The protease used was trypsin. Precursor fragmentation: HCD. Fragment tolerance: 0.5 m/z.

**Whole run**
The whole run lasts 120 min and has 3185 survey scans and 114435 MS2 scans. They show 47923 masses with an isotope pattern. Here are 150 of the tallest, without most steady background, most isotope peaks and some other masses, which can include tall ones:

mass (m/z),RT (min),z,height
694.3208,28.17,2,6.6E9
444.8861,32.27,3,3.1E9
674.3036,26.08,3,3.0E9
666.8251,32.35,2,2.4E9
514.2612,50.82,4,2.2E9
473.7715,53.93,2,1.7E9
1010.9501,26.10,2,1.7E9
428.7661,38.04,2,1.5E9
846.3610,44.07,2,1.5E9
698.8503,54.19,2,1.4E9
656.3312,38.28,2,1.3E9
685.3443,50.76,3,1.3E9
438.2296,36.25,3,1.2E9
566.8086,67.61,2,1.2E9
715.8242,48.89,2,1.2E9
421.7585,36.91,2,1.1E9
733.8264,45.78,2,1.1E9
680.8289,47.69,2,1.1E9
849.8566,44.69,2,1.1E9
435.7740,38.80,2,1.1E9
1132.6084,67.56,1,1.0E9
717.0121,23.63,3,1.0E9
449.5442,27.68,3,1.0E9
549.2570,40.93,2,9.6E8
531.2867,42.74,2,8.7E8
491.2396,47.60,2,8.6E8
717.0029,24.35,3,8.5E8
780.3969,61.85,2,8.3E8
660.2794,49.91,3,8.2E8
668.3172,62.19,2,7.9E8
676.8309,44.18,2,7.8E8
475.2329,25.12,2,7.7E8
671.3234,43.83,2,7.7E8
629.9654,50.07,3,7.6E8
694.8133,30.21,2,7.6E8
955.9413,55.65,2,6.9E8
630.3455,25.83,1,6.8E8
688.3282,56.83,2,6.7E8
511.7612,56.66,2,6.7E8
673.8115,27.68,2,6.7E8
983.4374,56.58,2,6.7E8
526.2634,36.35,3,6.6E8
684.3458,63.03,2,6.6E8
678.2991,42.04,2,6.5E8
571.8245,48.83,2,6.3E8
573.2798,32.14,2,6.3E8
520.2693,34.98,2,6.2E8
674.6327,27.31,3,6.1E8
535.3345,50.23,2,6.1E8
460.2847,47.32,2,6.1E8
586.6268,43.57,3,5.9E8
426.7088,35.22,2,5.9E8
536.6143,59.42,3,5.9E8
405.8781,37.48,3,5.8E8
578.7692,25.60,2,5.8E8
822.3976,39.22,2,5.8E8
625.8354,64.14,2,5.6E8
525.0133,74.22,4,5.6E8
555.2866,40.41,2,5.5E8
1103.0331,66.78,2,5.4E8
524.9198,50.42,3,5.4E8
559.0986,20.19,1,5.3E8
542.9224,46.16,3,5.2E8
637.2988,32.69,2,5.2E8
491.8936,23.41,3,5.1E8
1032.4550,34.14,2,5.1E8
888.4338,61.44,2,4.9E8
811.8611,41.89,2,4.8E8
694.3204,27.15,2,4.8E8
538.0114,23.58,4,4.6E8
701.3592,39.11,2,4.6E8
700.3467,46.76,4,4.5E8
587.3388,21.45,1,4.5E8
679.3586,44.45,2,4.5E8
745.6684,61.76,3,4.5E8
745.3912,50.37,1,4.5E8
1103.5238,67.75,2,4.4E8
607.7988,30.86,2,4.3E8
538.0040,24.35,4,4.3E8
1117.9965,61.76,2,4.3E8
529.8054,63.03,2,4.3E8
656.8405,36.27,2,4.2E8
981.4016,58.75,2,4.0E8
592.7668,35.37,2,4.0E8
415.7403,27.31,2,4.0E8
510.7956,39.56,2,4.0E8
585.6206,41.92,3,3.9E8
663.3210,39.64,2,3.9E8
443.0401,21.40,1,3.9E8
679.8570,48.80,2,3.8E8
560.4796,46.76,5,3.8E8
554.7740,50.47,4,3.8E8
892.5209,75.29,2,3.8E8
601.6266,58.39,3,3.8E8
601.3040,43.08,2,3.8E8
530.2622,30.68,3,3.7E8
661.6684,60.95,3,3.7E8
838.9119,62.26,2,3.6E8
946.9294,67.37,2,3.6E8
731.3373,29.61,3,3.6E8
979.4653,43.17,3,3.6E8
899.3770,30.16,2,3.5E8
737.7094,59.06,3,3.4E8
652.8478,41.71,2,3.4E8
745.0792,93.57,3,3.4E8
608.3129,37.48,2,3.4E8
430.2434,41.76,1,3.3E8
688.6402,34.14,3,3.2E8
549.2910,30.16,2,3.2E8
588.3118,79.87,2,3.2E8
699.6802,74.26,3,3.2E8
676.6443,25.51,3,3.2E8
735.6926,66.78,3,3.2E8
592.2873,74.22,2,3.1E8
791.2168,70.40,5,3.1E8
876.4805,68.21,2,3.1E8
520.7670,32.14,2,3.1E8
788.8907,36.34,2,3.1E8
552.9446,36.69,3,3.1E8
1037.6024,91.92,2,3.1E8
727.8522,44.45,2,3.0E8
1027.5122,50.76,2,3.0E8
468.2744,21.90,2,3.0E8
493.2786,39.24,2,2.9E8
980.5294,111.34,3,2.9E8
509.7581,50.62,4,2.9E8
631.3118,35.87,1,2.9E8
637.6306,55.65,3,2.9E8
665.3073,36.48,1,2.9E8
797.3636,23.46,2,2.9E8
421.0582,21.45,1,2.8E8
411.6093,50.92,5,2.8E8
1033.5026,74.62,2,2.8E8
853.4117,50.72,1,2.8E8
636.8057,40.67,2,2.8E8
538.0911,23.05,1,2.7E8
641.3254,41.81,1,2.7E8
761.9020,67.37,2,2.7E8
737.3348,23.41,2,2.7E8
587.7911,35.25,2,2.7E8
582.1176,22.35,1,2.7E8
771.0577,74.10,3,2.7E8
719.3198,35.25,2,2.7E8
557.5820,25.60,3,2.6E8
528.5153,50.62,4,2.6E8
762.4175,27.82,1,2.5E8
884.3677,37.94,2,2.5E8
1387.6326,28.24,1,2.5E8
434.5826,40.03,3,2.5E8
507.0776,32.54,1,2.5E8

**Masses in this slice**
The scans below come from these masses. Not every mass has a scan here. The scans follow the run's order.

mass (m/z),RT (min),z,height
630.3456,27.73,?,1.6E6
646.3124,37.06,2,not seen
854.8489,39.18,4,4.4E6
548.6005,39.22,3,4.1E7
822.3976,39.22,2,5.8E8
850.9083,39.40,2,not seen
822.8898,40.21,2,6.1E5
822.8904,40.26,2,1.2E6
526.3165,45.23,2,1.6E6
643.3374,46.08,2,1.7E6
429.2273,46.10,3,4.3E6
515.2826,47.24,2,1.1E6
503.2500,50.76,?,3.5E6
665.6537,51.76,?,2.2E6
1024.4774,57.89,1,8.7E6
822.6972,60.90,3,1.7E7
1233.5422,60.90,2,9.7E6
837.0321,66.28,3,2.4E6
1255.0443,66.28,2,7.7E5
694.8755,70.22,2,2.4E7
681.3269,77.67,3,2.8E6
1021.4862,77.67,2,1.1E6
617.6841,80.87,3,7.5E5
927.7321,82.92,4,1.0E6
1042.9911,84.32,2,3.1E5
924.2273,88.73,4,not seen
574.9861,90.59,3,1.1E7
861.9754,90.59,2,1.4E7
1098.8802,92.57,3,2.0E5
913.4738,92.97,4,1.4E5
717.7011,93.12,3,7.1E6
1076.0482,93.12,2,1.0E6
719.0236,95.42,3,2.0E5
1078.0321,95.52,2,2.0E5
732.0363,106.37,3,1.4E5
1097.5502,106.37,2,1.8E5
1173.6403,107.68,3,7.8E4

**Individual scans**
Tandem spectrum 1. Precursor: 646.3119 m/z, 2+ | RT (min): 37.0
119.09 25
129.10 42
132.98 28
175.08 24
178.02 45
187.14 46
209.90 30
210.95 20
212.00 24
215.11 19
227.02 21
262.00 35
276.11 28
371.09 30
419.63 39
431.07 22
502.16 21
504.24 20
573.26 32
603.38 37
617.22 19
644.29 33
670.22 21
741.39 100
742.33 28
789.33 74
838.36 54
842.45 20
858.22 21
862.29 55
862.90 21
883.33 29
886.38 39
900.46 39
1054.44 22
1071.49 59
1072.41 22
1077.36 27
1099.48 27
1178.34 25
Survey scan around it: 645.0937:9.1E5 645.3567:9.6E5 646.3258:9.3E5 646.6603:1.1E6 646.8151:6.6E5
Putative peptide: ITC[+57.0215]QGDLLDEK (99%)
Ion assignments: 129.10 is y1-H2O, 187.14 is a2, 215.11 is b2, 276.11 is y2, 504.24 is y4, 617.22 is y5, 789.33 is y7, 883.33 is b8-H2O, 1077.36 is y9, 1178.34 is y10

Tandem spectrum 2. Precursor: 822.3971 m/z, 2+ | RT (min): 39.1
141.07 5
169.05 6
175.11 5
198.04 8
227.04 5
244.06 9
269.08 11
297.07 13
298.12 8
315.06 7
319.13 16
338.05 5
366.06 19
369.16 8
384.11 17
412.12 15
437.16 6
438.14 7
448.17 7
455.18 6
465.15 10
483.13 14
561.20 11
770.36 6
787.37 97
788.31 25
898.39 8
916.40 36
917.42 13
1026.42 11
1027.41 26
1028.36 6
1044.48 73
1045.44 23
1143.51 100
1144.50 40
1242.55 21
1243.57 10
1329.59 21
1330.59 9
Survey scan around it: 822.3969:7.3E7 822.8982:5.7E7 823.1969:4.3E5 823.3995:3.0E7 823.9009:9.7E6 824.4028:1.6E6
Putative peptide: EGGASVVQEPELEGSR (99%)
Ion assignments: 169.05 is b2-H2O, 175.11 is y1, 227.04 is b3-NH3, 244.06 is b3, 297.07 is b4-H2O, 315.06 is b4, 319.13 is y3, 384.11 is b5-H2O, 448.17 is y4, 483.13 is b6-H2O, 561.20 is y5, 770.36 is y7-NH3, 787.37 is y7, 788.31 is y7 13C, 898.39 is y8-H2O, 916.40 is y8, 917.42 is y8 13C, 1026.42 is y9-H2O, 1027.41 is y9-NH3, 1028.36 is y9-NH3 13C, 1044.48 is y9, 1045.44 is y9 13C, 1143.51 is y10, 1144.50 is y10 13C, 1242.55 is y11, 1243.57 is y11 13C, 1329.59 is y12, 1330.59 is y12 13C

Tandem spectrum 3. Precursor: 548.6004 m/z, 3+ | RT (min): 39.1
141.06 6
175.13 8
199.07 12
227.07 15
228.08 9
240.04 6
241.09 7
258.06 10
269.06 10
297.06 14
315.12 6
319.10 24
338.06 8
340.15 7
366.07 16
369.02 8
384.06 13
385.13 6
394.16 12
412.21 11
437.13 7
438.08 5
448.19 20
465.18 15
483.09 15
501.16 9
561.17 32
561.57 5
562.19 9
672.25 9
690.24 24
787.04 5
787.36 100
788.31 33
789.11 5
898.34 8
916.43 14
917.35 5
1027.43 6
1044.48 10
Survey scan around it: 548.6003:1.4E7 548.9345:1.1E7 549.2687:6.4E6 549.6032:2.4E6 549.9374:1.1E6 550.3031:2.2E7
The same neutral mass as scan 2, in a different charge state and at about the same time. Shared peaks include that scan's b4, y1, y3, y4, y5, y7, y8 and y9.
Putative peptide: EGGASVVQEPELEGSR (99%)
Ion assignments: 175.13 is y1, 227.07 is b3-NH3, 297.06 is b4-H2O, 315.12 is b4, 319.10 is y3, 384.06 is b5-H2O, 394.16 is y7²⁺, 448.19 is y4, 483.09 is b6-H2O, 501.16 is b6, 561.17 is y5, 672.25 is y6-H2O, 690.24 is y6, 787.36 is y7, 788.31 is y7 13C, 898.34 is y8-H2O, 916.43 is y8, 917.35 is y8 13C, 1027.43 is y9-NH3, 1044.48 is y9

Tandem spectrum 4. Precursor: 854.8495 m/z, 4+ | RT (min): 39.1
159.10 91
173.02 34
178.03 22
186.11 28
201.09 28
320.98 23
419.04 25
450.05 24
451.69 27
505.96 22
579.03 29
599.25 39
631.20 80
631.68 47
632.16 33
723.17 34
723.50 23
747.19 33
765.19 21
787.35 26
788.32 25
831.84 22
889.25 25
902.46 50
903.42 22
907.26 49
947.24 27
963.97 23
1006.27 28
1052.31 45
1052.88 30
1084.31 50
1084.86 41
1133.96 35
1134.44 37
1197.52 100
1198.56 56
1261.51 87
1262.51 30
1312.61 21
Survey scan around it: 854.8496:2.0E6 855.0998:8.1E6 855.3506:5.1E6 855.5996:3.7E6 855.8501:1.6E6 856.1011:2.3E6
Putative peptide: VTGQC[+57.0215]C[+57.0215]EEWVC[+57.0215]DDDSAKDPM[+15.9949]DDREGLQGK (90%)
Ion assignments: 159.10 is imm W, 173.02 is a2, 186.11 is y2-H2O, 201.09 is b2, 451.69 is y8²⁺, 631.68 is y17³⁺ or y11²⁺, 723.50 is y19³⁺, 787.35 is y7, 831.84 is y15²⁺, 889.25 is y16²⁺, 902.46 is y8, 903.42 is y8 13C, 947.24 is y17²⁺ or b8-NH3, 1084.31 is y19²⁺, 1134.44 is y20²⁺, 1261.51 is y11, 1262.51 is y11 13C

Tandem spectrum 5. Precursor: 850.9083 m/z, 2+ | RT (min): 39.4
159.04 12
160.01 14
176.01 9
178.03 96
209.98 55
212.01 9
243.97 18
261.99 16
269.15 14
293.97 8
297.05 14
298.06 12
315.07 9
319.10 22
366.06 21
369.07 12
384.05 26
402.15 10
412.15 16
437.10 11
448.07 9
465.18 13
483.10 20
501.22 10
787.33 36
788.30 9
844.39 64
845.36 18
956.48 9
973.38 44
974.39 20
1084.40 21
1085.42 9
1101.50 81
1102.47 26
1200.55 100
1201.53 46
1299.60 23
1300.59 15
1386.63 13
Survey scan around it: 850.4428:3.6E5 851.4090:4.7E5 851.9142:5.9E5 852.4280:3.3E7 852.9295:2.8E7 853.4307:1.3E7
Putative peptide: EGGASVVQEPE[+57.0215]LEGSR (35%); alternatively EGGASVVQE[+57.0215]PELEGSR (30%); alternatively EGGASVVQEPELE[+57.0215]GSR (5%)
Ion assignments (first sequence): 159.04 is a2, 243.97 is b3, 261.99 is y2, 297.05 is b4-H2O, 315.07 is b4, 319.10 is y3, 384.05 is b5-H2O, 402.15 is b5, 448.07 is y4, 483.10 is b6-H2O, 501.22 is b6, 844.39 is y7, 845.36 is y7 13C, 973.38 is y8, 974.39 is y8 13C, 1084.40 is y9-NH3, 1085.42 is y9-NH3 13C, 1101.50 is y9, 1102.47 is y9 13C, 1200.55 is y10, 1201.53 is y10 13C, 1299.60 is y11, 1300.59 is y11 13C, 1386.63 is y12

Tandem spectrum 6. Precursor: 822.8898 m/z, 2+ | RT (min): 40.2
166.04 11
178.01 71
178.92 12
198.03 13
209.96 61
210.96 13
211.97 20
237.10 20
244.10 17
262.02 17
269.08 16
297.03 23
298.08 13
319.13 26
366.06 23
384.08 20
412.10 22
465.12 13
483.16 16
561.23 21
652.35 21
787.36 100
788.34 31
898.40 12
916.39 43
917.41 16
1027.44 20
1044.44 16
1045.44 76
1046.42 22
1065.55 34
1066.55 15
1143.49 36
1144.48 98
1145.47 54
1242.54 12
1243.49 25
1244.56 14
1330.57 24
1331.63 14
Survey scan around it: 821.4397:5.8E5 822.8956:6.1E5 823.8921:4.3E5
Relative to scan 2, this peptide measures about 0.99 Da heavier. Shared peaks include scan 2's y3, y5, y7 and y8.
Putative peptide: EGGASVVQ[+0.9840]EPELEGSR (98%)
Ion assignments: 244.10 is b3 or y2-H2O, 262.02 is y2, 297.03 is b4-H2O, 319.13 is y3, 384.08 is b5-H2O, 483.16 is b6-H2O, 561.23 is y5, 787.36 is y7, 788.34 is y7 13C, 898.40 is y8-H2O, 916.39 is y8, 917.41 is y8 13C, 1027.44 is y9-H2O, 1045.44 is y9, 1046.42 is y9 13C, 1144.48 is y10, 1145.47 is y10 13C, 1243.49 is y11, 1244.56 is y11 13C, 1330.57 is y12, 1331.63 is y12 13C

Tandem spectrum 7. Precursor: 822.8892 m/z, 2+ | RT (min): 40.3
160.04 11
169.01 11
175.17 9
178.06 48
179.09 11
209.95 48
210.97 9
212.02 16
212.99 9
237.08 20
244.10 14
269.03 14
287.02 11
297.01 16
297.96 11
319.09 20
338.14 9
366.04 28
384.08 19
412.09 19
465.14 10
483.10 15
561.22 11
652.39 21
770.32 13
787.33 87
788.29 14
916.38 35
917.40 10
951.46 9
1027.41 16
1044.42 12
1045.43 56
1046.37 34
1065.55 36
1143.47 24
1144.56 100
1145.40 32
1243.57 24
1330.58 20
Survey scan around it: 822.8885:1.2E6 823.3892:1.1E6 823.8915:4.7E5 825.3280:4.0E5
Same precursor as scan 6 and at about the same time. The peaks in common include scan 6's y3, y5, y7, y8, y9, y10, y11 and y12.
Putative peptide: EGGASVVQ[+0.9840]EPELEGSR (98%)
Ion assignments: 169.01 is b2-H2O, 175.17 is y1, 244.10 is b3 or y2-H2O, 287.02 is a4, 297.01 is b4-H2O, 319.09 is y3, 384.08 is b5-H2O, 483.10 is b6-H2O, 561.22 is y5, 770.32 is y7-NH3, 787.33 is y7, 788.29 is y7 13C, 916.38 is y8, 917.40 is y8 13C, 1027.41 is y9-H2O, 1045.43 is y9, 1046.37 is y9 13C, 1144.56 is y10, 1145.40 is y10 13C, 1243.57 is y11, 1330.58 is y12

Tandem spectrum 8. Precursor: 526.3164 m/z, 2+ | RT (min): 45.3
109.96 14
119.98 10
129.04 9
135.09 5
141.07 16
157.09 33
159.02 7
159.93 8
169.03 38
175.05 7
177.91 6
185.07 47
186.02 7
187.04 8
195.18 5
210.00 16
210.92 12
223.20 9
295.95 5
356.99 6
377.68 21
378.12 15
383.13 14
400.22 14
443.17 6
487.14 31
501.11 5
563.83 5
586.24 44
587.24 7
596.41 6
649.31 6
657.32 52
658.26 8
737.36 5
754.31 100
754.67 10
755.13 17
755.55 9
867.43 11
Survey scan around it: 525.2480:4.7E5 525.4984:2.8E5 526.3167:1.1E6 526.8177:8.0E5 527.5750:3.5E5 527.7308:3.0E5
Putative peptide: ALLPAVSPQR (95%); alternatively AILPAPASVGR (5%)
Ion assignments (first sequence): 157.09 is a2, 175.05 is y1, 185.07 is b2, 377.68 is y7²⁺, 383.13 is y3-NH3, 400.22 is y3, 487.14 is y4, 586.24 is y5, 587.24 is y5 13C, 657.32 is y6, 658.26 is y6 13C, 737.36 is y7-NH3, 754.31 is y7, 867.43 is y8

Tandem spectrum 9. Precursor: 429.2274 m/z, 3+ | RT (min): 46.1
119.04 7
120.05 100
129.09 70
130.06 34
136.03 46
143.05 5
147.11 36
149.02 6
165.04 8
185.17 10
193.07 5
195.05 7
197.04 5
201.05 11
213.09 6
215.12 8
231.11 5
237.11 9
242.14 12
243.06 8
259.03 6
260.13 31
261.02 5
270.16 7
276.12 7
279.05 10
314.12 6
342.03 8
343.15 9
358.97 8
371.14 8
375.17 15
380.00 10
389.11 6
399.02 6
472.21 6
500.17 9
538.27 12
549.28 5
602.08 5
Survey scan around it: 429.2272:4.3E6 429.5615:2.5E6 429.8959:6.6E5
Putative peptide: FKLEETYDLK (99%)
Ion assignments: 120.05 is imm F, 129.09 is y1-H2O, 136.03 is imm Y, 147.11 is y1, 242.14 is y2-H2O, 260.13 is y2, 276.12 is b2, 371.14 is b3-H2O, 375.17 is y3, 389.11 is b3, 500.17 is b4-H2O, 538.27 is y4

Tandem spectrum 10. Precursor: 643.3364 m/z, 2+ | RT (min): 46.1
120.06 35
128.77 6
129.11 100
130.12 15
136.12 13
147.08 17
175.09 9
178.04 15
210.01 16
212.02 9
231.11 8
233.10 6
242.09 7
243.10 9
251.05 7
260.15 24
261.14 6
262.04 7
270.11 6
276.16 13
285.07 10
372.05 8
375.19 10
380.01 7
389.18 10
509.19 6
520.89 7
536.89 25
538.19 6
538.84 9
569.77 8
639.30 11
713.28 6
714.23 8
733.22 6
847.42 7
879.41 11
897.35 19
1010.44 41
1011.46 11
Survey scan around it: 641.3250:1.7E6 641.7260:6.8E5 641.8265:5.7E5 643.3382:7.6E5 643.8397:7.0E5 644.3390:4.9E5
The same neutral mass as scan 9, in a different charge state and at about the same time. Recurring here: scan 9's b2, b3, y1, y2, y3 and y4.
Putative peptide: FKLEETYDLK (99%)
Ion assignments: 129.11 is y1-H2O, 136.12 is imm Y, 147.08 is y1, 242.09 is y2-H2O, 243.10 is y2-NH3, 260.15 is y2, 276.16 is b2, 372.05 is b3-NH3, 375.19 is y3, 389.18 is b3, 538.19 is y4, 569.77 is y9²⁺, 639.30 is y5, 879.41 is y7-H2O, 897.35 is y7, 1010.44 is y8, 1011.46 is y8 13C

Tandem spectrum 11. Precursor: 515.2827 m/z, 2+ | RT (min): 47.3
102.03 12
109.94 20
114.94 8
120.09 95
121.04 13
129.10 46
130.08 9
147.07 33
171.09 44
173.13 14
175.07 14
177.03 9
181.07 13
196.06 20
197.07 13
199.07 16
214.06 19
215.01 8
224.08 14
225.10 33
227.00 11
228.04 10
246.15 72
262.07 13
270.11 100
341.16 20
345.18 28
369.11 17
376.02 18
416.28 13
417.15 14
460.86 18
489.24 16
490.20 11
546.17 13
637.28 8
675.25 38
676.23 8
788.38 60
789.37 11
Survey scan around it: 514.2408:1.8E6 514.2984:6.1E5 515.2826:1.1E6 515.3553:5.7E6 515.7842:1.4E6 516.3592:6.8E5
Putative peptide: QLLEELER (90%); alternatively QILELEER (5%)
Ion assignments (first sequence): 175.07 is y1, 214.06 is a2, 224.08 is b2-H2O, 225.10 is b2-NH3, 417.15 is y3, 546.17 is y4, 675.25 is y5, 676.23 is y5 13C, 788.38 is y6, 789.37 is y6 13C

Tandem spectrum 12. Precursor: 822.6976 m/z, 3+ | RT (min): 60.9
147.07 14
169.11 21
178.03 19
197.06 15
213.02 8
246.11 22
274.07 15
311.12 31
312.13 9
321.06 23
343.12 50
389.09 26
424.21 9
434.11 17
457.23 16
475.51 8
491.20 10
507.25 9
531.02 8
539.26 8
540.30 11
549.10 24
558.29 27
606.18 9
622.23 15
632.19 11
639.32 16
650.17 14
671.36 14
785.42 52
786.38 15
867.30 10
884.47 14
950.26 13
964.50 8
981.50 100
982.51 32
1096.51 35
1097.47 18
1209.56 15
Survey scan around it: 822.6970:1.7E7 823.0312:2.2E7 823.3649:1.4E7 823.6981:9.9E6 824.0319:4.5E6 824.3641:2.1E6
Putative peptide: C[+57.0215]C[+57.0215]LDTC[+57.0215]GTEC[+57.0215]LDPVNITNPVK (99%)
Ion assignments: 147.07 is y1, 246.11 is y2, 321.06 is b2, 343.12 is y3, 434.11 is b3, 457.23 is y4, 491.20 is y9²⁺, 549.10 is b4, 558.29 is y5, 622.23 is a5, 632.19 is b5-H2O, 650.17 is b5, 671.36 is y6, 785.42 is y7, 786.38 is y7 13C, 867.30 is b7, 884.47 is y8, 950.26 is b8-H2O, 964.50 is y9-NH3, 981.50 is y9, 982.51 is y9 13C, 1096.51 is y10, 1097.47 is y10 13C, 1209.56 is y11

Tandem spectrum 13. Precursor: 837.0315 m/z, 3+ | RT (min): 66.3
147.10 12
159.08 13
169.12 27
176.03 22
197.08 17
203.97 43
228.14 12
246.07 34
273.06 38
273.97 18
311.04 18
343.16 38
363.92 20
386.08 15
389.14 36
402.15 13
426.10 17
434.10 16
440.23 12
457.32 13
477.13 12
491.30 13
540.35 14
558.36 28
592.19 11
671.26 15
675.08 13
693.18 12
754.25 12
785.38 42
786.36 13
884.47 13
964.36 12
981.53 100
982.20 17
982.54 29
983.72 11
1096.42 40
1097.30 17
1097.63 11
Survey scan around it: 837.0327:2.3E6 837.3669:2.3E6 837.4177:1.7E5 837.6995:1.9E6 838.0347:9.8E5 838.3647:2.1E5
Compared with scan 12, the neutral mass is about 43.00 Da heavier. The peaks in common include that scan's y4, y5, y6, y7, y8, y9, y9²⁺ and y10. Shifted by that mass: that scan's b2 to 363.92, b3 to 477.13, b4 to 592.19, b5 to 693.18.
Putative peptide: [+43.0058]-C[+57.0215]C[+57.0215]LDTC[+57.0215]GTEC[+57.0215]LDPVNITNPVK (90%)
Ion assignments: 147.10 is y1, 176.03 is a1, 203.97 is b1, 228.14 is y2-H2O, 246.07 is y2, 343.16 is y3, 363.92 is b2, 440.23 is y4-NH3, 457.32 is y4, 477.13 is b3, 491.30 is y9²⁺, 558.36 is y5, 592.19 is b4, 671.26 is y6, 675.08 is b5-H2O, 693.18 is b5, 785.38 is y7, 786.36 is y7 13C, 884.47 is y8, 981.53 is y9, 1096.42 is y10, 1097.30 is y10 13C

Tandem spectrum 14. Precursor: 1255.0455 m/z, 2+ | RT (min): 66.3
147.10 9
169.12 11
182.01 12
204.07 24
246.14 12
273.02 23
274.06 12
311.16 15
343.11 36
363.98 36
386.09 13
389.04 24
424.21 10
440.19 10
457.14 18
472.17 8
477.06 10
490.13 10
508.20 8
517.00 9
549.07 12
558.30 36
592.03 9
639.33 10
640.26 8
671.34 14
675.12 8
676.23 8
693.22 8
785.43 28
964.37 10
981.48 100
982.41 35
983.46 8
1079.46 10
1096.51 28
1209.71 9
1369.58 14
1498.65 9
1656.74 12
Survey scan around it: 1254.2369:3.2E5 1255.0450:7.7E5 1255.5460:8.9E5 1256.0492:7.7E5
Same neutral mass as scan 13, at another charge and at about the same time. Shared peaks include that scan's y2, y3, y4, y5, y6, y7, y9 and y10.
Putative peptide: [+43.0058]-C[+57.0215]C[+57.0215]LDTC[+57.0215]GTEC[+57.0215]LDPVNITNPVK (90%)
Ion assignments: 147.10 is y1, 204.07 is b1, 246.14 is y2, 343.11 is y3, 363.98 is b2, 440.19 is y4-NH3, 457.14 is y4, 477.06 is b3, 549.07 is y10²⁺, 558.30 is y5, 592.03 is b4, 671.34 is y6, 675.12 is b5-H2O, 693.22 is b5, 785.43 is y7, 964.37 is y9-NH3, 981.48 is y9, 982.41 is y9 13C, 1079.46 is y10-NH3, 1096.51 is y10, 1209.71 is y11, 1369.58 is y12, 1498.65 is y13, 1656.74 is y15

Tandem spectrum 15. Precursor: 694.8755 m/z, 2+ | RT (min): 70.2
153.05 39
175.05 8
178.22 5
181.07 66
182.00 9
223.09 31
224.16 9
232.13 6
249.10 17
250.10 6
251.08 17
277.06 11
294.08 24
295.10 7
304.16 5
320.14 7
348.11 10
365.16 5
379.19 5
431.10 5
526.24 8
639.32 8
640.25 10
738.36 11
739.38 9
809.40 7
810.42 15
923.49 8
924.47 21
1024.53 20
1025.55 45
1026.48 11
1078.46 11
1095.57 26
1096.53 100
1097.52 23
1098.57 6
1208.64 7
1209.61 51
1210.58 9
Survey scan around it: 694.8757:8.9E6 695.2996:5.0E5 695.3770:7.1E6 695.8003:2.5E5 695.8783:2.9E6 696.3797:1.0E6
Putative peptide: [+43.0058]-HIATNAVLFFGR (85%)
Ion assignments: 153.05 is a1, 175.05 is y1, 181.07 is b1, 232.13 is y2, 277.06 is b2-NH3, 294.08 is b2, 348.11 is b3-NH3, 365.16 is b3, 379.19 is y3, 526.24 is y4, 639.32 is y5, 738.36 is y6, 809.40 is y7, 923.49 is y8, 1024.53 is y9, 1078.46 is y10-NH3, 1095.57 is y10, 1208.64 is y11

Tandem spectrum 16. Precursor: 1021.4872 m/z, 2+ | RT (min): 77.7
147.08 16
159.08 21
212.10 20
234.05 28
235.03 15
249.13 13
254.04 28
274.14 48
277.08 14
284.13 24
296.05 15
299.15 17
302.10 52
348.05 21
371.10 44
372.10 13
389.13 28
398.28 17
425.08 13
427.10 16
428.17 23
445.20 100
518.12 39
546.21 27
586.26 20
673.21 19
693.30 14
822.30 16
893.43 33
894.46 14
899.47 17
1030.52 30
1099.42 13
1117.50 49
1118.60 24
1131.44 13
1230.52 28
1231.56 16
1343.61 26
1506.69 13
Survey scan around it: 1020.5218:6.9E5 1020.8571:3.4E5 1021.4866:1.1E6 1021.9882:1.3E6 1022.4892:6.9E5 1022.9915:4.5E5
Putative peptide: DWSFYLLSHAEFTPNSK (99%)
Ion assignments: 147.08 is y1, 159.08 is imm W, 234.05 is y2, 274.14 is a2, 284.13 is b2-H2O, 302.10 is b2, 348.05 is y3, 371.10 is b3-H2O, 372.10 is b3-H2O 13C, 389.13 is b3, 427.10 is y4-H2O, 428.17 is y4-NH3, 445.20 is y4, 518.12 is b4-H2O, 546.21 is y5, 693.30 is y6, 822.30 is y7, 893.43 is y8, 894.46 is y8 13C, 1030.52 is y9, 1099.42 is y10-H2O, 1117.50 is y10, 1118.60 is y10 13C, 1131.44 is b9-H2O, 1230.52 is y11, 1231.56 is y11 13C, 1343.61 is y12, 1506.69 is y13

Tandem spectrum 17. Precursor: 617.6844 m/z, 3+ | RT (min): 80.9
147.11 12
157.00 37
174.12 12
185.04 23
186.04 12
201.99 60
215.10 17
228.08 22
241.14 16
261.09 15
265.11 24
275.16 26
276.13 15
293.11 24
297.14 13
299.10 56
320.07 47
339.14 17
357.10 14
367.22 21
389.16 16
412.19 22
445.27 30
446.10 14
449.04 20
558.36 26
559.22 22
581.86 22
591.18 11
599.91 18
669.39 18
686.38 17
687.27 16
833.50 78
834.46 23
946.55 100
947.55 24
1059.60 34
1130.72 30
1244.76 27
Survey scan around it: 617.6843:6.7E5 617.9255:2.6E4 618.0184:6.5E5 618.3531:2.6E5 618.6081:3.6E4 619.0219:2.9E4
Putative peptide: SNYELNAILFQLGIKK (99%)
Ion assignments: 147.11 is y1, 174.12 is a2, 185.04 is b2-NH3, 201.99 is b2, 275.16 is y2, 445.27 is y4, 558.36 is y5, 669.39 is y6-NH3, 686.38 is y6, 833.50 is y7, 834.46 is y7 13C, 946.55 is y8, 947.55 is y8 13C, 1059.60 is y9, 1130.72 is y10, 1244.76 is y11

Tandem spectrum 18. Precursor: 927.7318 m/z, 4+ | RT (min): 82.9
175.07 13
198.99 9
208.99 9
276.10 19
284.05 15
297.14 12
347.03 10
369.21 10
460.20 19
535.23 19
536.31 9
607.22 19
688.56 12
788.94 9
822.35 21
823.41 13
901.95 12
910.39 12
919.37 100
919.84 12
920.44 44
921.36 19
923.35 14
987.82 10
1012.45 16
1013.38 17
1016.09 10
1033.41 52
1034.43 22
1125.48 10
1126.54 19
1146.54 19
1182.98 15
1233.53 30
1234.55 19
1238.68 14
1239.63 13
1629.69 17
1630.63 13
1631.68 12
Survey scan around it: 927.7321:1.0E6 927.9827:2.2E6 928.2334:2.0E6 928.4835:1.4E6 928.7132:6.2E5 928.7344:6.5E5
Putative peptide: LPM[+57.0215]IQLGFC[+57.0215]IIHAENGVKPEGLSLNPSQFLGDR (25%); alternatively [+57.0215]-LPMIQLGFC[+57.0215]IIHAENGVKPEGLSLNPSQFLGDR (10%)
Ion assignments (first sequence): 175.07 is y1, 347.03 is y3, 460.20 is y4, 607.22 is y5, 788.94 is y22³⁺, 822.35 is y7, 823.41 is y7 13C, 919.37 is y8, 923.35 is parent-H2O⁴⁺, 1033.41 is y9, 1034.43 is y9 13C, 1146.54 is y10, 1182.98 is y22²⁺, 1233.53 is y11, 1234.55 is y11 13C, 1629.69 is y15, 1630.63 is y15 13C

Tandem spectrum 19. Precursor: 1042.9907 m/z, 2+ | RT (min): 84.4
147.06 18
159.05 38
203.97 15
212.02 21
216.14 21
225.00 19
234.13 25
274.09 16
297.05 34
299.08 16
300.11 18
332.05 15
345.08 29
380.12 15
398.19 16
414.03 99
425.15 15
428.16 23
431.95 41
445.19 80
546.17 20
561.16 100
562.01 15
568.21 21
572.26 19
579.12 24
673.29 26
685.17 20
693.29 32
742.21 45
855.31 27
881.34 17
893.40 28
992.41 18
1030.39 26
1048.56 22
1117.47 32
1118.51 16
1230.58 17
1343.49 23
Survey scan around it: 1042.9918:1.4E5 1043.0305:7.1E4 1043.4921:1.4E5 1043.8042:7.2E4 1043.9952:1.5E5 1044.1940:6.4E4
Compared with scan 16, the neutral mass is about 43.01 Da heavier. Recurring here: that scan's y4, y5, y6, y8, y9, y10, y11 and y12. Moved by the same mass: scan 16's b2 to 345.08, b3 to 431.95.
Putative peptide: [+43.0058]-DWSFYLLSHAEFTPNSK (90%)
Ion assignments: 147.06 is y1, 159.05 is imm W, 216.14 is y2-H2O, 234.13 is y2, 345.08 is b2, 414.03 is b3-H2O, 428.16 is y4-NH3, 431.95 is b3, 445.19 is y4, 546.17 is y5, 561.16 is b4-H2O, 562.01 is b4-H2O 13C, 579.12 is b4, 693.29 is y6, 742.21 is b5, 855.31 is b6, 893.40 is y8, 1030.39 is y9, 1117.47 is y10, 1118.51 is y10 13C, 1230.58 is y11, 1343.49 is y12

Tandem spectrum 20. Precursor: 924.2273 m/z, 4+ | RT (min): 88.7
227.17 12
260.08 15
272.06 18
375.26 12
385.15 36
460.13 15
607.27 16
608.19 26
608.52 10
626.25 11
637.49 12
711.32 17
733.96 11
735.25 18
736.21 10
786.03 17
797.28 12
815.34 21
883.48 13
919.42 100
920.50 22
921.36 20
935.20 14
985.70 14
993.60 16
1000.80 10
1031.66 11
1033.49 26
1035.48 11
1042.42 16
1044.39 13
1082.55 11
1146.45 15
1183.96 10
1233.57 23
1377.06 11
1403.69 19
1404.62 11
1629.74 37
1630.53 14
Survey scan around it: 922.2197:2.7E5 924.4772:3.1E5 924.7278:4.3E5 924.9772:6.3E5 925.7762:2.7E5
Putative peptide: [+43.0058]-LPMIQLGFC[+57.0215]IIHAENGVKPEGLSLNPSQFLGDR (40%)
Ion assignments: 272.06 is y2-H2O, 385.15 is b3, 460.13 is y4, 607.27 is y5, 626.25 is b5, 733.96 is b12²⁺, 735.25 is y6, 736.21 is y6 13C, 815.34 is y15²⁺ or b22-H2O³⁺, 919.42 is y8, 920.50 is y8 13C, 1033.49 is y9, 1146.45 is y10, 1233.57 is y11, 1403.69 is y13, 1404.62 is y13 13C, 1629.74 is y15

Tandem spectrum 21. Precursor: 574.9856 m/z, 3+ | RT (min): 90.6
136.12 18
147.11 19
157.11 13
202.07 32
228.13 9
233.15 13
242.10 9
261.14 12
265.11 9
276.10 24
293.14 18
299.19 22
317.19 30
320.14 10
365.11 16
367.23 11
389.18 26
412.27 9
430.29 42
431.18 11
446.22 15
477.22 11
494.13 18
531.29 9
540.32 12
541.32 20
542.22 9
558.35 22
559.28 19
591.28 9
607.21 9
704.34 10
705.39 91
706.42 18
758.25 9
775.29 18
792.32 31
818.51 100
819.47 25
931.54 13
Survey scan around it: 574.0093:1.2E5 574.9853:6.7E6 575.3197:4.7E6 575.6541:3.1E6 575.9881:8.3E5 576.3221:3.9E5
Relative to scan 17, the neutral mass is about 128.10 Da lighter. The peaks in common include scan 17's b2 and y1. Shifted by that mass: that scan's y4 to 317.19 (y3 here), y5 to 430.29 (y4 here), y6 to 558.35 (y5 here), y7 to 705.39 (y6 here), y9 to 931.54 (y8 here).
Putative peptide: SNYELNAILFQLGIK (99%)
Ion assignments: 136.12 is imm Y, 147.11 is y1, 202.07 is b2, 299.19 is y3-H2O, 317.19 is y3, 365.11 is b3, 412.27 is y4-H2O, 430.29 is y4, 431.18 is y4 13C, 477.22 is b4-NH3, 494.13 is b4, 540.32 is y5-H2O, 541.32 is y5-NH3, 542.22 is y5-NH3 13C, 558.35 is y5, 607.21 is b5, 704.34 is b12²⁺ or b6-NH3, 705.39 is y6, 706.42 is y6 13C, 792.32 is b7, 818.51 is y7 or y14²⁺, 931.54 is y8

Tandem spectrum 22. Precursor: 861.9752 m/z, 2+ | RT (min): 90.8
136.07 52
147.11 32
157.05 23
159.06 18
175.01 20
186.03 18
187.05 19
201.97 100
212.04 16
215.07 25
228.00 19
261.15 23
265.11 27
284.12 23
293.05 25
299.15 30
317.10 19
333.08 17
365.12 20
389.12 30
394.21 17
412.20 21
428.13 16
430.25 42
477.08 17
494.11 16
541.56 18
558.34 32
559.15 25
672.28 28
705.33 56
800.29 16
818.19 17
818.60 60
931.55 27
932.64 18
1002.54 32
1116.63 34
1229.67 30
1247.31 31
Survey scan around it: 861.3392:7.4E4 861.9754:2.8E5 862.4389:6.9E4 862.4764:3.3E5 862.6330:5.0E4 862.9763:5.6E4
The same neutral mass as scan 21, at another charge and at about the same time. Recurring here: that scan's b3, b4, y1, y3, y4, y5, y6 and y8.
Putative peptide: SNYELNAILFQLGIK (99%)
Ion assignments: 136.07 is imm Y, 147.11 is y1, 201.97 is b2, 299.15 is y3-H2O, 317.10 is y3, 365.12 is b3, 412.20 is y4-H2O, 430.25 is y4, 477.08 is b4-NH3, 494.11 is b4, 558.34 is y5, 705.33 is y6, 818.60 is y7 or y14²⁺, 931.55 is y8, 932.64 is y8 13C, 1002.54 is y9, 1116.63 is y10, 1229.67 is y11

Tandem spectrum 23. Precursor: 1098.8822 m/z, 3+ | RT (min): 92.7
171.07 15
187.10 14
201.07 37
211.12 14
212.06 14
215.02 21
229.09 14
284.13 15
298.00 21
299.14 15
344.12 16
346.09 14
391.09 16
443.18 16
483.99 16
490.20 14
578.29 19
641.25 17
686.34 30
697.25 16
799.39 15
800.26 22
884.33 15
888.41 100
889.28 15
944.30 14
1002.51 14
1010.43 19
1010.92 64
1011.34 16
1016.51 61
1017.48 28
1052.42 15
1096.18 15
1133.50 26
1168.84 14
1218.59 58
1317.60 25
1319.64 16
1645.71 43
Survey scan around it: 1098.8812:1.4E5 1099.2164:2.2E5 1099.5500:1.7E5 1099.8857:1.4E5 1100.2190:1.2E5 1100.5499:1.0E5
Putative peptide: EVVDTNGAGDAFVGGFLSQLVSDKPLTEC[+57.0215]IR (90%)
Ion assignments: 201.07 is a2, 211.12 is b2-H2O, 229.09 is b2, 443.18 is b4, 641.25 is b6-NH3, 686.34 is b15-H2O²⁺, 697.25 is b7-H2O, 888.41 is y7, 889.28 is y7 13C, 1010.92 is y18²⁺, 1016.51 is y8, 1017.48 is y8 13C, 1133.50 is y20²⁺, 1168.84 is y21²⁺, 1218.59 is y10, 1317.60 is y11, 1319.64 is y25²⁺, 1645.71 is y14

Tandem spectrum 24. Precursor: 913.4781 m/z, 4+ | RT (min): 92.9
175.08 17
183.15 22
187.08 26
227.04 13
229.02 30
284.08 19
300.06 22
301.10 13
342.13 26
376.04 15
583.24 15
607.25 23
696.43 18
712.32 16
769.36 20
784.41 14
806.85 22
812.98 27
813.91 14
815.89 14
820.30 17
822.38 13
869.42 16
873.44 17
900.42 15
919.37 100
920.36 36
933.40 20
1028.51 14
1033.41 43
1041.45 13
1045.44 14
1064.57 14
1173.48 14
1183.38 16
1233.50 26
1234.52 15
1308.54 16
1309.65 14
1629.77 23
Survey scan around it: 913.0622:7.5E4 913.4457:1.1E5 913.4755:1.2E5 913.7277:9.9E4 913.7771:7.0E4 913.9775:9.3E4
Putative peptide: LPMIQLGFC[+57.0215]IIHAENGVKPEGLSLNPSQFLGDR (99%)
Ion assignments: 175.08 is y1, 183.15 is a2, 342.13 is b3, 583.24 is b5, 607.25 is y5, 696.43 is b6, 712.32 is b12²⁺, 769.36 is b21³⁺, 815.89 is y15²⁺, 822.38 is y7, 869.42 is b15²⁺, 873.44 is b24³⁺, 900.42 is b8, 919.37 is y8, 920.36 is y8 13C, 1033.41 is y9, 1064.57 is b29³⁺, 1173.48 is b10, 1183.38 is y22²⁺, 1233.50 is y11, 1234.52 is y11 13C, 1629.77 is y15

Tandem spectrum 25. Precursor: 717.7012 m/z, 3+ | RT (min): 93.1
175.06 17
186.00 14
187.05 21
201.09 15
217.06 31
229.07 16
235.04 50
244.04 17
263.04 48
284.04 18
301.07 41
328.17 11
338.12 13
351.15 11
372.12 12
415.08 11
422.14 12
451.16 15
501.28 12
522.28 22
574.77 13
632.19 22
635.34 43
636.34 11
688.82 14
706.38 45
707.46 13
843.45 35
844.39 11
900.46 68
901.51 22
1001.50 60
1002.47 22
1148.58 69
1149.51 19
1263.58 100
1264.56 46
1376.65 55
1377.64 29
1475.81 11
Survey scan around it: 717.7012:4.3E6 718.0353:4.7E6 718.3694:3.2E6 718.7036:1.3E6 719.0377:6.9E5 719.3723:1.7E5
Putative peptide: FDLGQDVIDFTGHALALYR (99%)
Ion assignments: 175.06 is y1, 217.06 is b4²⁺, 235.04 is a2, 263.04 is b2, 338.12 is y2, 415.08 is b4-H2O, 422.14 is y11³⁺ or y7²⁺, 451.16 is y3, 501.28 is y9²⁺, 522.28 is y4, 574.77 is y10²⁺, 632.19 is y11²⁺, 635.34 is y5, 636.34 is y5 13C, 688.82 is y12²⁺, 706.38 is y6, 707.46 is y6 13C, 843.45 is y7, 844.39 is y7 13C, 900.46 is y8, 901.51 is y8 13C, 1001.50 is y9, 1148.58 is y10, 1149.51 is y10 13C, 1263.58 is y11, 1264.56 is y11 13C, 1376.65 is y12, 1377.64 is y12 13C, 1475.81 is y13

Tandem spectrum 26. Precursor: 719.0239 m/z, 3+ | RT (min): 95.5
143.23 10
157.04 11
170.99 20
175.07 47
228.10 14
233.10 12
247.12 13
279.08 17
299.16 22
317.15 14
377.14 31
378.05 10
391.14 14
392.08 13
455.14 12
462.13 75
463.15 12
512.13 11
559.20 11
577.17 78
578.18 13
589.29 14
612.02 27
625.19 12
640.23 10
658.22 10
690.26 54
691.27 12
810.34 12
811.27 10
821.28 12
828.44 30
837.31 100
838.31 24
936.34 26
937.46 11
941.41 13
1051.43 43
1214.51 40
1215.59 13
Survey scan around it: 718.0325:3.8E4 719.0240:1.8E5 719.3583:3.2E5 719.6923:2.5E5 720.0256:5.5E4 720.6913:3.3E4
Putative peptide: AVETELNALYDVFLDASER (99%)
Ion assignments: 157.04 is y1-H2O, 170.99 is b2, 175.07 is y1, 391.14 is y3, 462.13 is y4, 463.15 is y4 13C, 512.13 is b5-H2O, 559.20 is y5-H2O, 577.17 is y5, 578.18 is y5 13C, 625.19 is b6-H2O, 690.26 is y6, 691.27 is y6 13C, 810.34 is b8-H2O, 828.44 is b8, 837.31 is y7, 838.31 is y7 13C, 936.34 is y8, 937.46 is y8 13C, 941.41 is b9, 1051.43 is y9, 1214.51 is y10, 1215.59 is y10 13C

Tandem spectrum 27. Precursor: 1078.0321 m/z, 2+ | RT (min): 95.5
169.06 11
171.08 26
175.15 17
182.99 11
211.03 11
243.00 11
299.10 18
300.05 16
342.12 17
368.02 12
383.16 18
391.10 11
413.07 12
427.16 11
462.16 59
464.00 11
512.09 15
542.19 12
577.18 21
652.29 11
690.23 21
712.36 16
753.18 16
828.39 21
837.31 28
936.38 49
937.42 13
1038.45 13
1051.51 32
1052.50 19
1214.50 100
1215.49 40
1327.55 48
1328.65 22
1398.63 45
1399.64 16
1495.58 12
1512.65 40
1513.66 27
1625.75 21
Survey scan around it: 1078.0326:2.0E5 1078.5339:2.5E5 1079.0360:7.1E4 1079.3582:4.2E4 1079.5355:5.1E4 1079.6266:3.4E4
Same neutral mass as scan 26, in a different charge state and at about the same time. Recurring here: that scan's y3, y4, y5, y6, y7, y8, y9 and y10.
Putative peptide: AVETELNALYDVFLDASER (99%)
Ion assignments: 171.08 is b2, 175.15 is y1, 300.05 is b3, 383.16 is b4-H2O, 391.10 is y3, 462.16 is y4, 512.09 is b5-H2O, 577.18 is y5, 690.23 is y6, 828.39 is b8, 837.31 is y7, 936.38 is y8, 937.42 is y8 13C, 1051.51 is y9, 1052.50 is y9 13C, 1214.50 is y10, 1215.49 is y10 13C, 1327.55 is y11, 1328.65 is y11 13C, 1398.63 is y12, 1399.64 is y12 13C, 1495.58 is y13-NH3, 1512.65 is y13, 1513.66 is y13 13C, 1625.75 is y14

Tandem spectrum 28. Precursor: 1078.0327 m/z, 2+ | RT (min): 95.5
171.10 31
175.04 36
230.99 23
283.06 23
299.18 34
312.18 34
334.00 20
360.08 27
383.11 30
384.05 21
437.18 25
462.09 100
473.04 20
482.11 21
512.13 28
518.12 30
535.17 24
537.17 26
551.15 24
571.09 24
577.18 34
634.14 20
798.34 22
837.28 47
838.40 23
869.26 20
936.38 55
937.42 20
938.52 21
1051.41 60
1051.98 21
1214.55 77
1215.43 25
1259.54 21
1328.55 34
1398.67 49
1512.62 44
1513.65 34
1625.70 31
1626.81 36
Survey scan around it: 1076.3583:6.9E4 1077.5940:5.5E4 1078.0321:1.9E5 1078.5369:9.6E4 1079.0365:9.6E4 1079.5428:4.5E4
The same neutral mass as scan 26, in a different charge state and at about the same time. Recurring here: scan 26's b2, y1, y4, y5, y7, y8, y9 and y10.
Putative peptide: AVETELNALYDVFLDASER (99%)
Ion assignments: 171.10 is b2, 175.04 is y1, 283.06 is b3-NH3, 383.11 is b4-H2O, 462.09 is y4, 512.13 is b5-H2O, 577.18 is y5, 837.28 is y7, 838.40 is y7 13C, 936.38 is y8, 937.42 is y8 13C, 1051.41 is y9, 1214.55 is y10, 1215.43 is y10 13C, 1398.67 is y12, 1512.62 is y13, 1513.65 is y13 13C, 1625.70 is y14, 1626.81 is y14 13C

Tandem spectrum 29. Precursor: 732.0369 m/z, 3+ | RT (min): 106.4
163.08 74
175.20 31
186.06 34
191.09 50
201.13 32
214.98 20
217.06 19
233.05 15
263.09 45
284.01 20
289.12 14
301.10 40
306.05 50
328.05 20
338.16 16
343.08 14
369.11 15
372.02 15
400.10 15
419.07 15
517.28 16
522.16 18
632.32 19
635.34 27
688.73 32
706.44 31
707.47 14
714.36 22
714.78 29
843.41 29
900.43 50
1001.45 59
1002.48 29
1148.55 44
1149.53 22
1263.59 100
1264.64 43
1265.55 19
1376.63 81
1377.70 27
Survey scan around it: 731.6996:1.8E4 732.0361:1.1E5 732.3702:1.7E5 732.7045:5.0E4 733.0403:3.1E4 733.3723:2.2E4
Compared with scan 25, this peptide measures about 43.01 Da heavier. Shared peaks include that scan's y7, y8, y9, y10, y11, y11²⁺, y12 and y12²⁺. Shifted by that mass: scan 25's b2 to 306.05.
Putative peptide: [+43.0058]-FDLGQDVIDFTGHALALYR (90%)
Ion assignments: 163.08 is a1, 175.20 is y1, 191.09 is b1, 306.05 is b2, 338.16 is y2, 419.07 is b3, 522.16 is y4, 632.32 is y11²⁺, 635.34 is y5, 688.73 is y12²⁺, 706.44 is y6, 707.47 is y6 13C, 843.41 is y7, 900.43 is y8, 1001.45 is y9, 1148.55 is y10, 1149.53 is y10 13C, 1263.59 is y11, 1264.64 is y11 13C, 1376.63 is y12, 1377.70 is y12 13C

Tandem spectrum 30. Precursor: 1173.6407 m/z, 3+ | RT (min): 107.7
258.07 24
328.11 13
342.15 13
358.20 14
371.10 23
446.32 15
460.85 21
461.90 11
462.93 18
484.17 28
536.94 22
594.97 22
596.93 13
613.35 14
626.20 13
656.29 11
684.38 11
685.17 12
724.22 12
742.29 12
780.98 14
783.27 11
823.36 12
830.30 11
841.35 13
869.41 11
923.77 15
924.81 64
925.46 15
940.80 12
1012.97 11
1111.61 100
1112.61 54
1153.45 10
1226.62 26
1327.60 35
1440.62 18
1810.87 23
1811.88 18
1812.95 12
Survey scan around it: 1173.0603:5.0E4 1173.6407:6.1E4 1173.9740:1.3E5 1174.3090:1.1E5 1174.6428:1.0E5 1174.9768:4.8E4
Putative peptide: VLAEEVTVLEGQDVLLPC[+57.0215]LLTDPALEVGVSLAR (90%)
Ion assignments: 342.15 is y3-NH3, 446.32 is y4, 684.38 is y7-NH3, 724.22 is b7-H2O, 742.29 is b7, 823.36 is b8-H2O, 830.30 is y8, 841.35 is b8, 925.46 is y9-H2O, 1111.61 is y11, 1112.61 is y11 13C, 1226.62 is y12, 1327.60 is y13, 1440.62 is y14, 1810.87 is y17, 1811.88 is y17 13C

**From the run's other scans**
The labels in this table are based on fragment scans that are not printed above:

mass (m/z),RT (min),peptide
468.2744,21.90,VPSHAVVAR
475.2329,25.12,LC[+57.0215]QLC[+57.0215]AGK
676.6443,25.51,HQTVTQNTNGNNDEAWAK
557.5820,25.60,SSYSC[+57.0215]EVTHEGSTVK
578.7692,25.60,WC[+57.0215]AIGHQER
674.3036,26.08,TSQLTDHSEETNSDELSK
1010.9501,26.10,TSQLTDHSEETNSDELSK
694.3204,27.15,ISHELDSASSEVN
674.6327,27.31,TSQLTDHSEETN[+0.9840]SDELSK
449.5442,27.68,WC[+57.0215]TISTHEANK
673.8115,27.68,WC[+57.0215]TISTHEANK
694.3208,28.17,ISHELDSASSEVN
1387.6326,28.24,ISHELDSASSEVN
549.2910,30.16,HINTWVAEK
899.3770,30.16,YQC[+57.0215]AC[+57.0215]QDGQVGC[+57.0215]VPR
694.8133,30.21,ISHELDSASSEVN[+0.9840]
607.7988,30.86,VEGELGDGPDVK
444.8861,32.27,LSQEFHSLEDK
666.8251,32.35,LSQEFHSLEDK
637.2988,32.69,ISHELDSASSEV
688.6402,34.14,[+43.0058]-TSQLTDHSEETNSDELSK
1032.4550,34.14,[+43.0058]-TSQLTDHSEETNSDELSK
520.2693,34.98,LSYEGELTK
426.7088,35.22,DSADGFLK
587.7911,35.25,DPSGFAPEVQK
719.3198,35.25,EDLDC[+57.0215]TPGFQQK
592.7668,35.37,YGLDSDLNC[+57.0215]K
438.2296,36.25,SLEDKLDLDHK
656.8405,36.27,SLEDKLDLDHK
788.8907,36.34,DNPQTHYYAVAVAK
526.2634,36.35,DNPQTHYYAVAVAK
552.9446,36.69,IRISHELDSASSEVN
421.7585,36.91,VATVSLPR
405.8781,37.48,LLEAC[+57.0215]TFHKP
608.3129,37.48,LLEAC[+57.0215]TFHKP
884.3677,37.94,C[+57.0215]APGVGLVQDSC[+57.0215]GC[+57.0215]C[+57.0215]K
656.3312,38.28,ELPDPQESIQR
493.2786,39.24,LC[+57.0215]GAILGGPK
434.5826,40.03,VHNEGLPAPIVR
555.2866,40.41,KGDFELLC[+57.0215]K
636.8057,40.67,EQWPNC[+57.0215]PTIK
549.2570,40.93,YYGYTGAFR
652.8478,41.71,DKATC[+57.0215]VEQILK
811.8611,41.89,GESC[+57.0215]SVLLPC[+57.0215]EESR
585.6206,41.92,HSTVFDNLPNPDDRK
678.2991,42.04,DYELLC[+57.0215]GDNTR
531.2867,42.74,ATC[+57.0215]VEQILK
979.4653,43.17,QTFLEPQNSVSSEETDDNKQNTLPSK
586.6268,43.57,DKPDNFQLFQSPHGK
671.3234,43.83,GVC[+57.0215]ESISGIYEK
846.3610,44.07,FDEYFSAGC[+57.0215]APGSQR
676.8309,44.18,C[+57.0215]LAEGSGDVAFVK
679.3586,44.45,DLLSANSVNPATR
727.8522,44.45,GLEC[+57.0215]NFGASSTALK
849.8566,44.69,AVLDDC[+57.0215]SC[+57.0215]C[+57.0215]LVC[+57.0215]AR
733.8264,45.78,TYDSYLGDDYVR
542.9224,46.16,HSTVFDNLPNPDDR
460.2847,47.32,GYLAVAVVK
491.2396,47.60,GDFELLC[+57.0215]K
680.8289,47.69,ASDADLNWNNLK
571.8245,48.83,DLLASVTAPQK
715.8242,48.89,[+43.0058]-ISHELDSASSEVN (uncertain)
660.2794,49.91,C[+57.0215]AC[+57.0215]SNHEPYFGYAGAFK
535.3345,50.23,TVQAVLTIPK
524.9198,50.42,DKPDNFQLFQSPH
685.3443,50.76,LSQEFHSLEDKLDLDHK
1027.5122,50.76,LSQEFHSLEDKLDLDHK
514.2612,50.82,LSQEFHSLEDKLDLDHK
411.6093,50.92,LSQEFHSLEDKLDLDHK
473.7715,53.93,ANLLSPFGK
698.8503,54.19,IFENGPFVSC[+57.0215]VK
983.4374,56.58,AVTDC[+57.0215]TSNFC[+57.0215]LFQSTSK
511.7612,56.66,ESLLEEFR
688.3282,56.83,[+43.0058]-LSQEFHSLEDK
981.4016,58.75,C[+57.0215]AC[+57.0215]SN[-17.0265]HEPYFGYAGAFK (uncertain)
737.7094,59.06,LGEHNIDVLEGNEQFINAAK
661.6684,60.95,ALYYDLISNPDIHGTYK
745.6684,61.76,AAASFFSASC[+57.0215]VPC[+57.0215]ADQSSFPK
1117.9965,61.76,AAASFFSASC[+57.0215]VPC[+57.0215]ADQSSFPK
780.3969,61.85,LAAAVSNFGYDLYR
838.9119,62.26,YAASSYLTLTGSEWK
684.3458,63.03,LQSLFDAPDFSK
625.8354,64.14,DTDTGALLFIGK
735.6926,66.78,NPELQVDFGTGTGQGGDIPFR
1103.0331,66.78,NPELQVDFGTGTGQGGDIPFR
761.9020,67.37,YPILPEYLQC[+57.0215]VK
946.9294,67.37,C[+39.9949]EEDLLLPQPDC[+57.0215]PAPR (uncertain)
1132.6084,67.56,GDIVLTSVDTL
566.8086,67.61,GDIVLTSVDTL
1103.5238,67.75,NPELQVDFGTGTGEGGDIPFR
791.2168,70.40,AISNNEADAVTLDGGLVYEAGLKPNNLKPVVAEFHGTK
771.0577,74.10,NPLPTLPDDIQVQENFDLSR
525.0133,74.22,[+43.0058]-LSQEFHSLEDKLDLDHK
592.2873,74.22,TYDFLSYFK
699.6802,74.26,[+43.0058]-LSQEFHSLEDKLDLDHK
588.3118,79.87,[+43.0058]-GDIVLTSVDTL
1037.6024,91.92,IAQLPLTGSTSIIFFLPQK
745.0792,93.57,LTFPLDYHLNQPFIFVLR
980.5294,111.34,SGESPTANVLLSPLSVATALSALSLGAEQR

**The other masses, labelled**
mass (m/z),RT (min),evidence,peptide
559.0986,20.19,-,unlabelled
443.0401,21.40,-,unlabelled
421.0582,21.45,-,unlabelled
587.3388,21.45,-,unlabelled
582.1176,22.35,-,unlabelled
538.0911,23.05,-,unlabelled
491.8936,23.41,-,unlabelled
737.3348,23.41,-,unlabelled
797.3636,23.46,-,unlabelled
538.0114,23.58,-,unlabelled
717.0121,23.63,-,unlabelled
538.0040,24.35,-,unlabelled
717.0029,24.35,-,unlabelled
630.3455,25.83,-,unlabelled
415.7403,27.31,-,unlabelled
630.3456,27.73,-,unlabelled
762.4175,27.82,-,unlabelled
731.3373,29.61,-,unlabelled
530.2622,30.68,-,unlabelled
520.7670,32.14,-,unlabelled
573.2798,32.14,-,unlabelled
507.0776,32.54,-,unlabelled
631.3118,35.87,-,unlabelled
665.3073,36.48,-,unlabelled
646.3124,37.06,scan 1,ITC[+57.0215]QGDLLDEK
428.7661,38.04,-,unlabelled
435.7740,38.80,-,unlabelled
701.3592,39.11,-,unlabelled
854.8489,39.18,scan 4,VTGQC[+57.0215]C[+57.0215]EEWVC[+57.0215]DDDSAKDPM[+15.9949]DDREGLQGK
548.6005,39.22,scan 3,EGGASVVQEPELEGSR
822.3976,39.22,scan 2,EGGASVVQEPELEGSR
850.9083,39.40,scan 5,EGGASVVQEPE[+57.0215]LEGSR (only a guess)
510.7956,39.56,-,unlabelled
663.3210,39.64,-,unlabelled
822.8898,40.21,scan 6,EGGASVVQ[+0.9840]EPELEGSR
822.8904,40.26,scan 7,EGGASVVQ[+0.9840]EPELEGSR
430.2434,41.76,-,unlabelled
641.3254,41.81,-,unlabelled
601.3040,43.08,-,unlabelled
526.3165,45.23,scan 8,ALLPAVSPQR
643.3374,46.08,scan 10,FKLEETYDLK
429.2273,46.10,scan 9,FKLEETYDLK
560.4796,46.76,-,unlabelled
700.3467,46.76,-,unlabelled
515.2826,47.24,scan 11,QLLEELER
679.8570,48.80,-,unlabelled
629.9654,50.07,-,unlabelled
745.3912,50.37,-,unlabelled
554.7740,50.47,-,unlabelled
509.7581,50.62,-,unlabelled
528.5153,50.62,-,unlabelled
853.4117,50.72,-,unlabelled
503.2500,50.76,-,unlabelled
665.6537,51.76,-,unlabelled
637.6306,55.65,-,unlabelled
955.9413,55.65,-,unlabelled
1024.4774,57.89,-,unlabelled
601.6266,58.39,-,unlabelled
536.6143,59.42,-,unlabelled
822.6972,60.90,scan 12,C[+57.0215]C[+57.0215]LDTC[+57.0215]GTEC[+57.0215]LDPVNITNPVK
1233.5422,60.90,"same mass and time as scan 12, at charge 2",C[+57.0215]C[+57.0215]LDTC[+57.0215]GTEC[+57.0215]LDPVNITNPVK
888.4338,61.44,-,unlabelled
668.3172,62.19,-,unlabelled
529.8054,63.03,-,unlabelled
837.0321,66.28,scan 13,[+43.0058]-C[+57.0215]C[+57.0215]LDTC[+57.0215]GTEC[+57.0215]LDPVNITNPVK
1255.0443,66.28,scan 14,[+43.0058]-C[+57.0215]C[+57.0215]LDTC[+57.0215]GTEC[+57.0215]LDPVNITNPVK
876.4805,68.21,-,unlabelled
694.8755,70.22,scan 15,[+43.0058]-HIATNAVLFFGR
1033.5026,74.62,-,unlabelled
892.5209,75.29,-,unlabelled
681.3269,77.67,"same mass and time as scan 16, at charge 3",DWSFYLLSHAEFTPNSK
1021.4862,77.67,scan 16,DWSFYLLSHAEFTPNSK
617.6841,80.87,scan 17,SNYELNAILFQLGIKK
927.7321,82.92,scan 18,LPM[+57.0215]IQLGFC[+57.0215]IIHAENGVKPEGLSLNPSQFLGDR (only a guess)
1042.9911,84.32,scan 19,[+43.0058]-DWSFYLLSHAEFTPNSK
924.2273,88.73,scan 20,[+43.0058]-LPMIQLGFC[+57.0215]IIHAENGVKPEGLSLNPSQFLGDR (only a guess)
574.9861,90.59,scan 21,SNYELNAILFQLGIK
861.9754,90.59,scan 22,SNYELNAILFQLGIK
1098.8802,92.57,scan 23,EVVDTNGAGDAFVGGFLSQLVSDKPLTEC[+57.0215]IR
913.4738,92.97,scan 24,LPMIQLGFC[+57.0215]IIHAENGVKPEGLSLNPSQFLGDR
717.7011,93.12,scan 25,FDLGQDVIDFTGHALALYR
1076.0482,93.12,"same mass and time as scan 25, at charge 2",FDLGQDVIDFTGHALALYR
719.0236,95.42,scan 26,AVETELNALYDVFLDASER
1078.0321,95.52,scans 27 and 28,AVETELNALYDVFLDASER
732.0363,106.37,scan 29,[+43.0058]-FDLGQDVIDFTGHALALYR
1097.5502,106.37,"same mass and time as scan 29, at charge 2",[+43.0058]-FDLGQDVIDFTGHALALYR
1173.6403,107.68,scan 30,VLAEEVTVLEGQDVLLPC[+57.0215]LLTDPALEVGVSLAR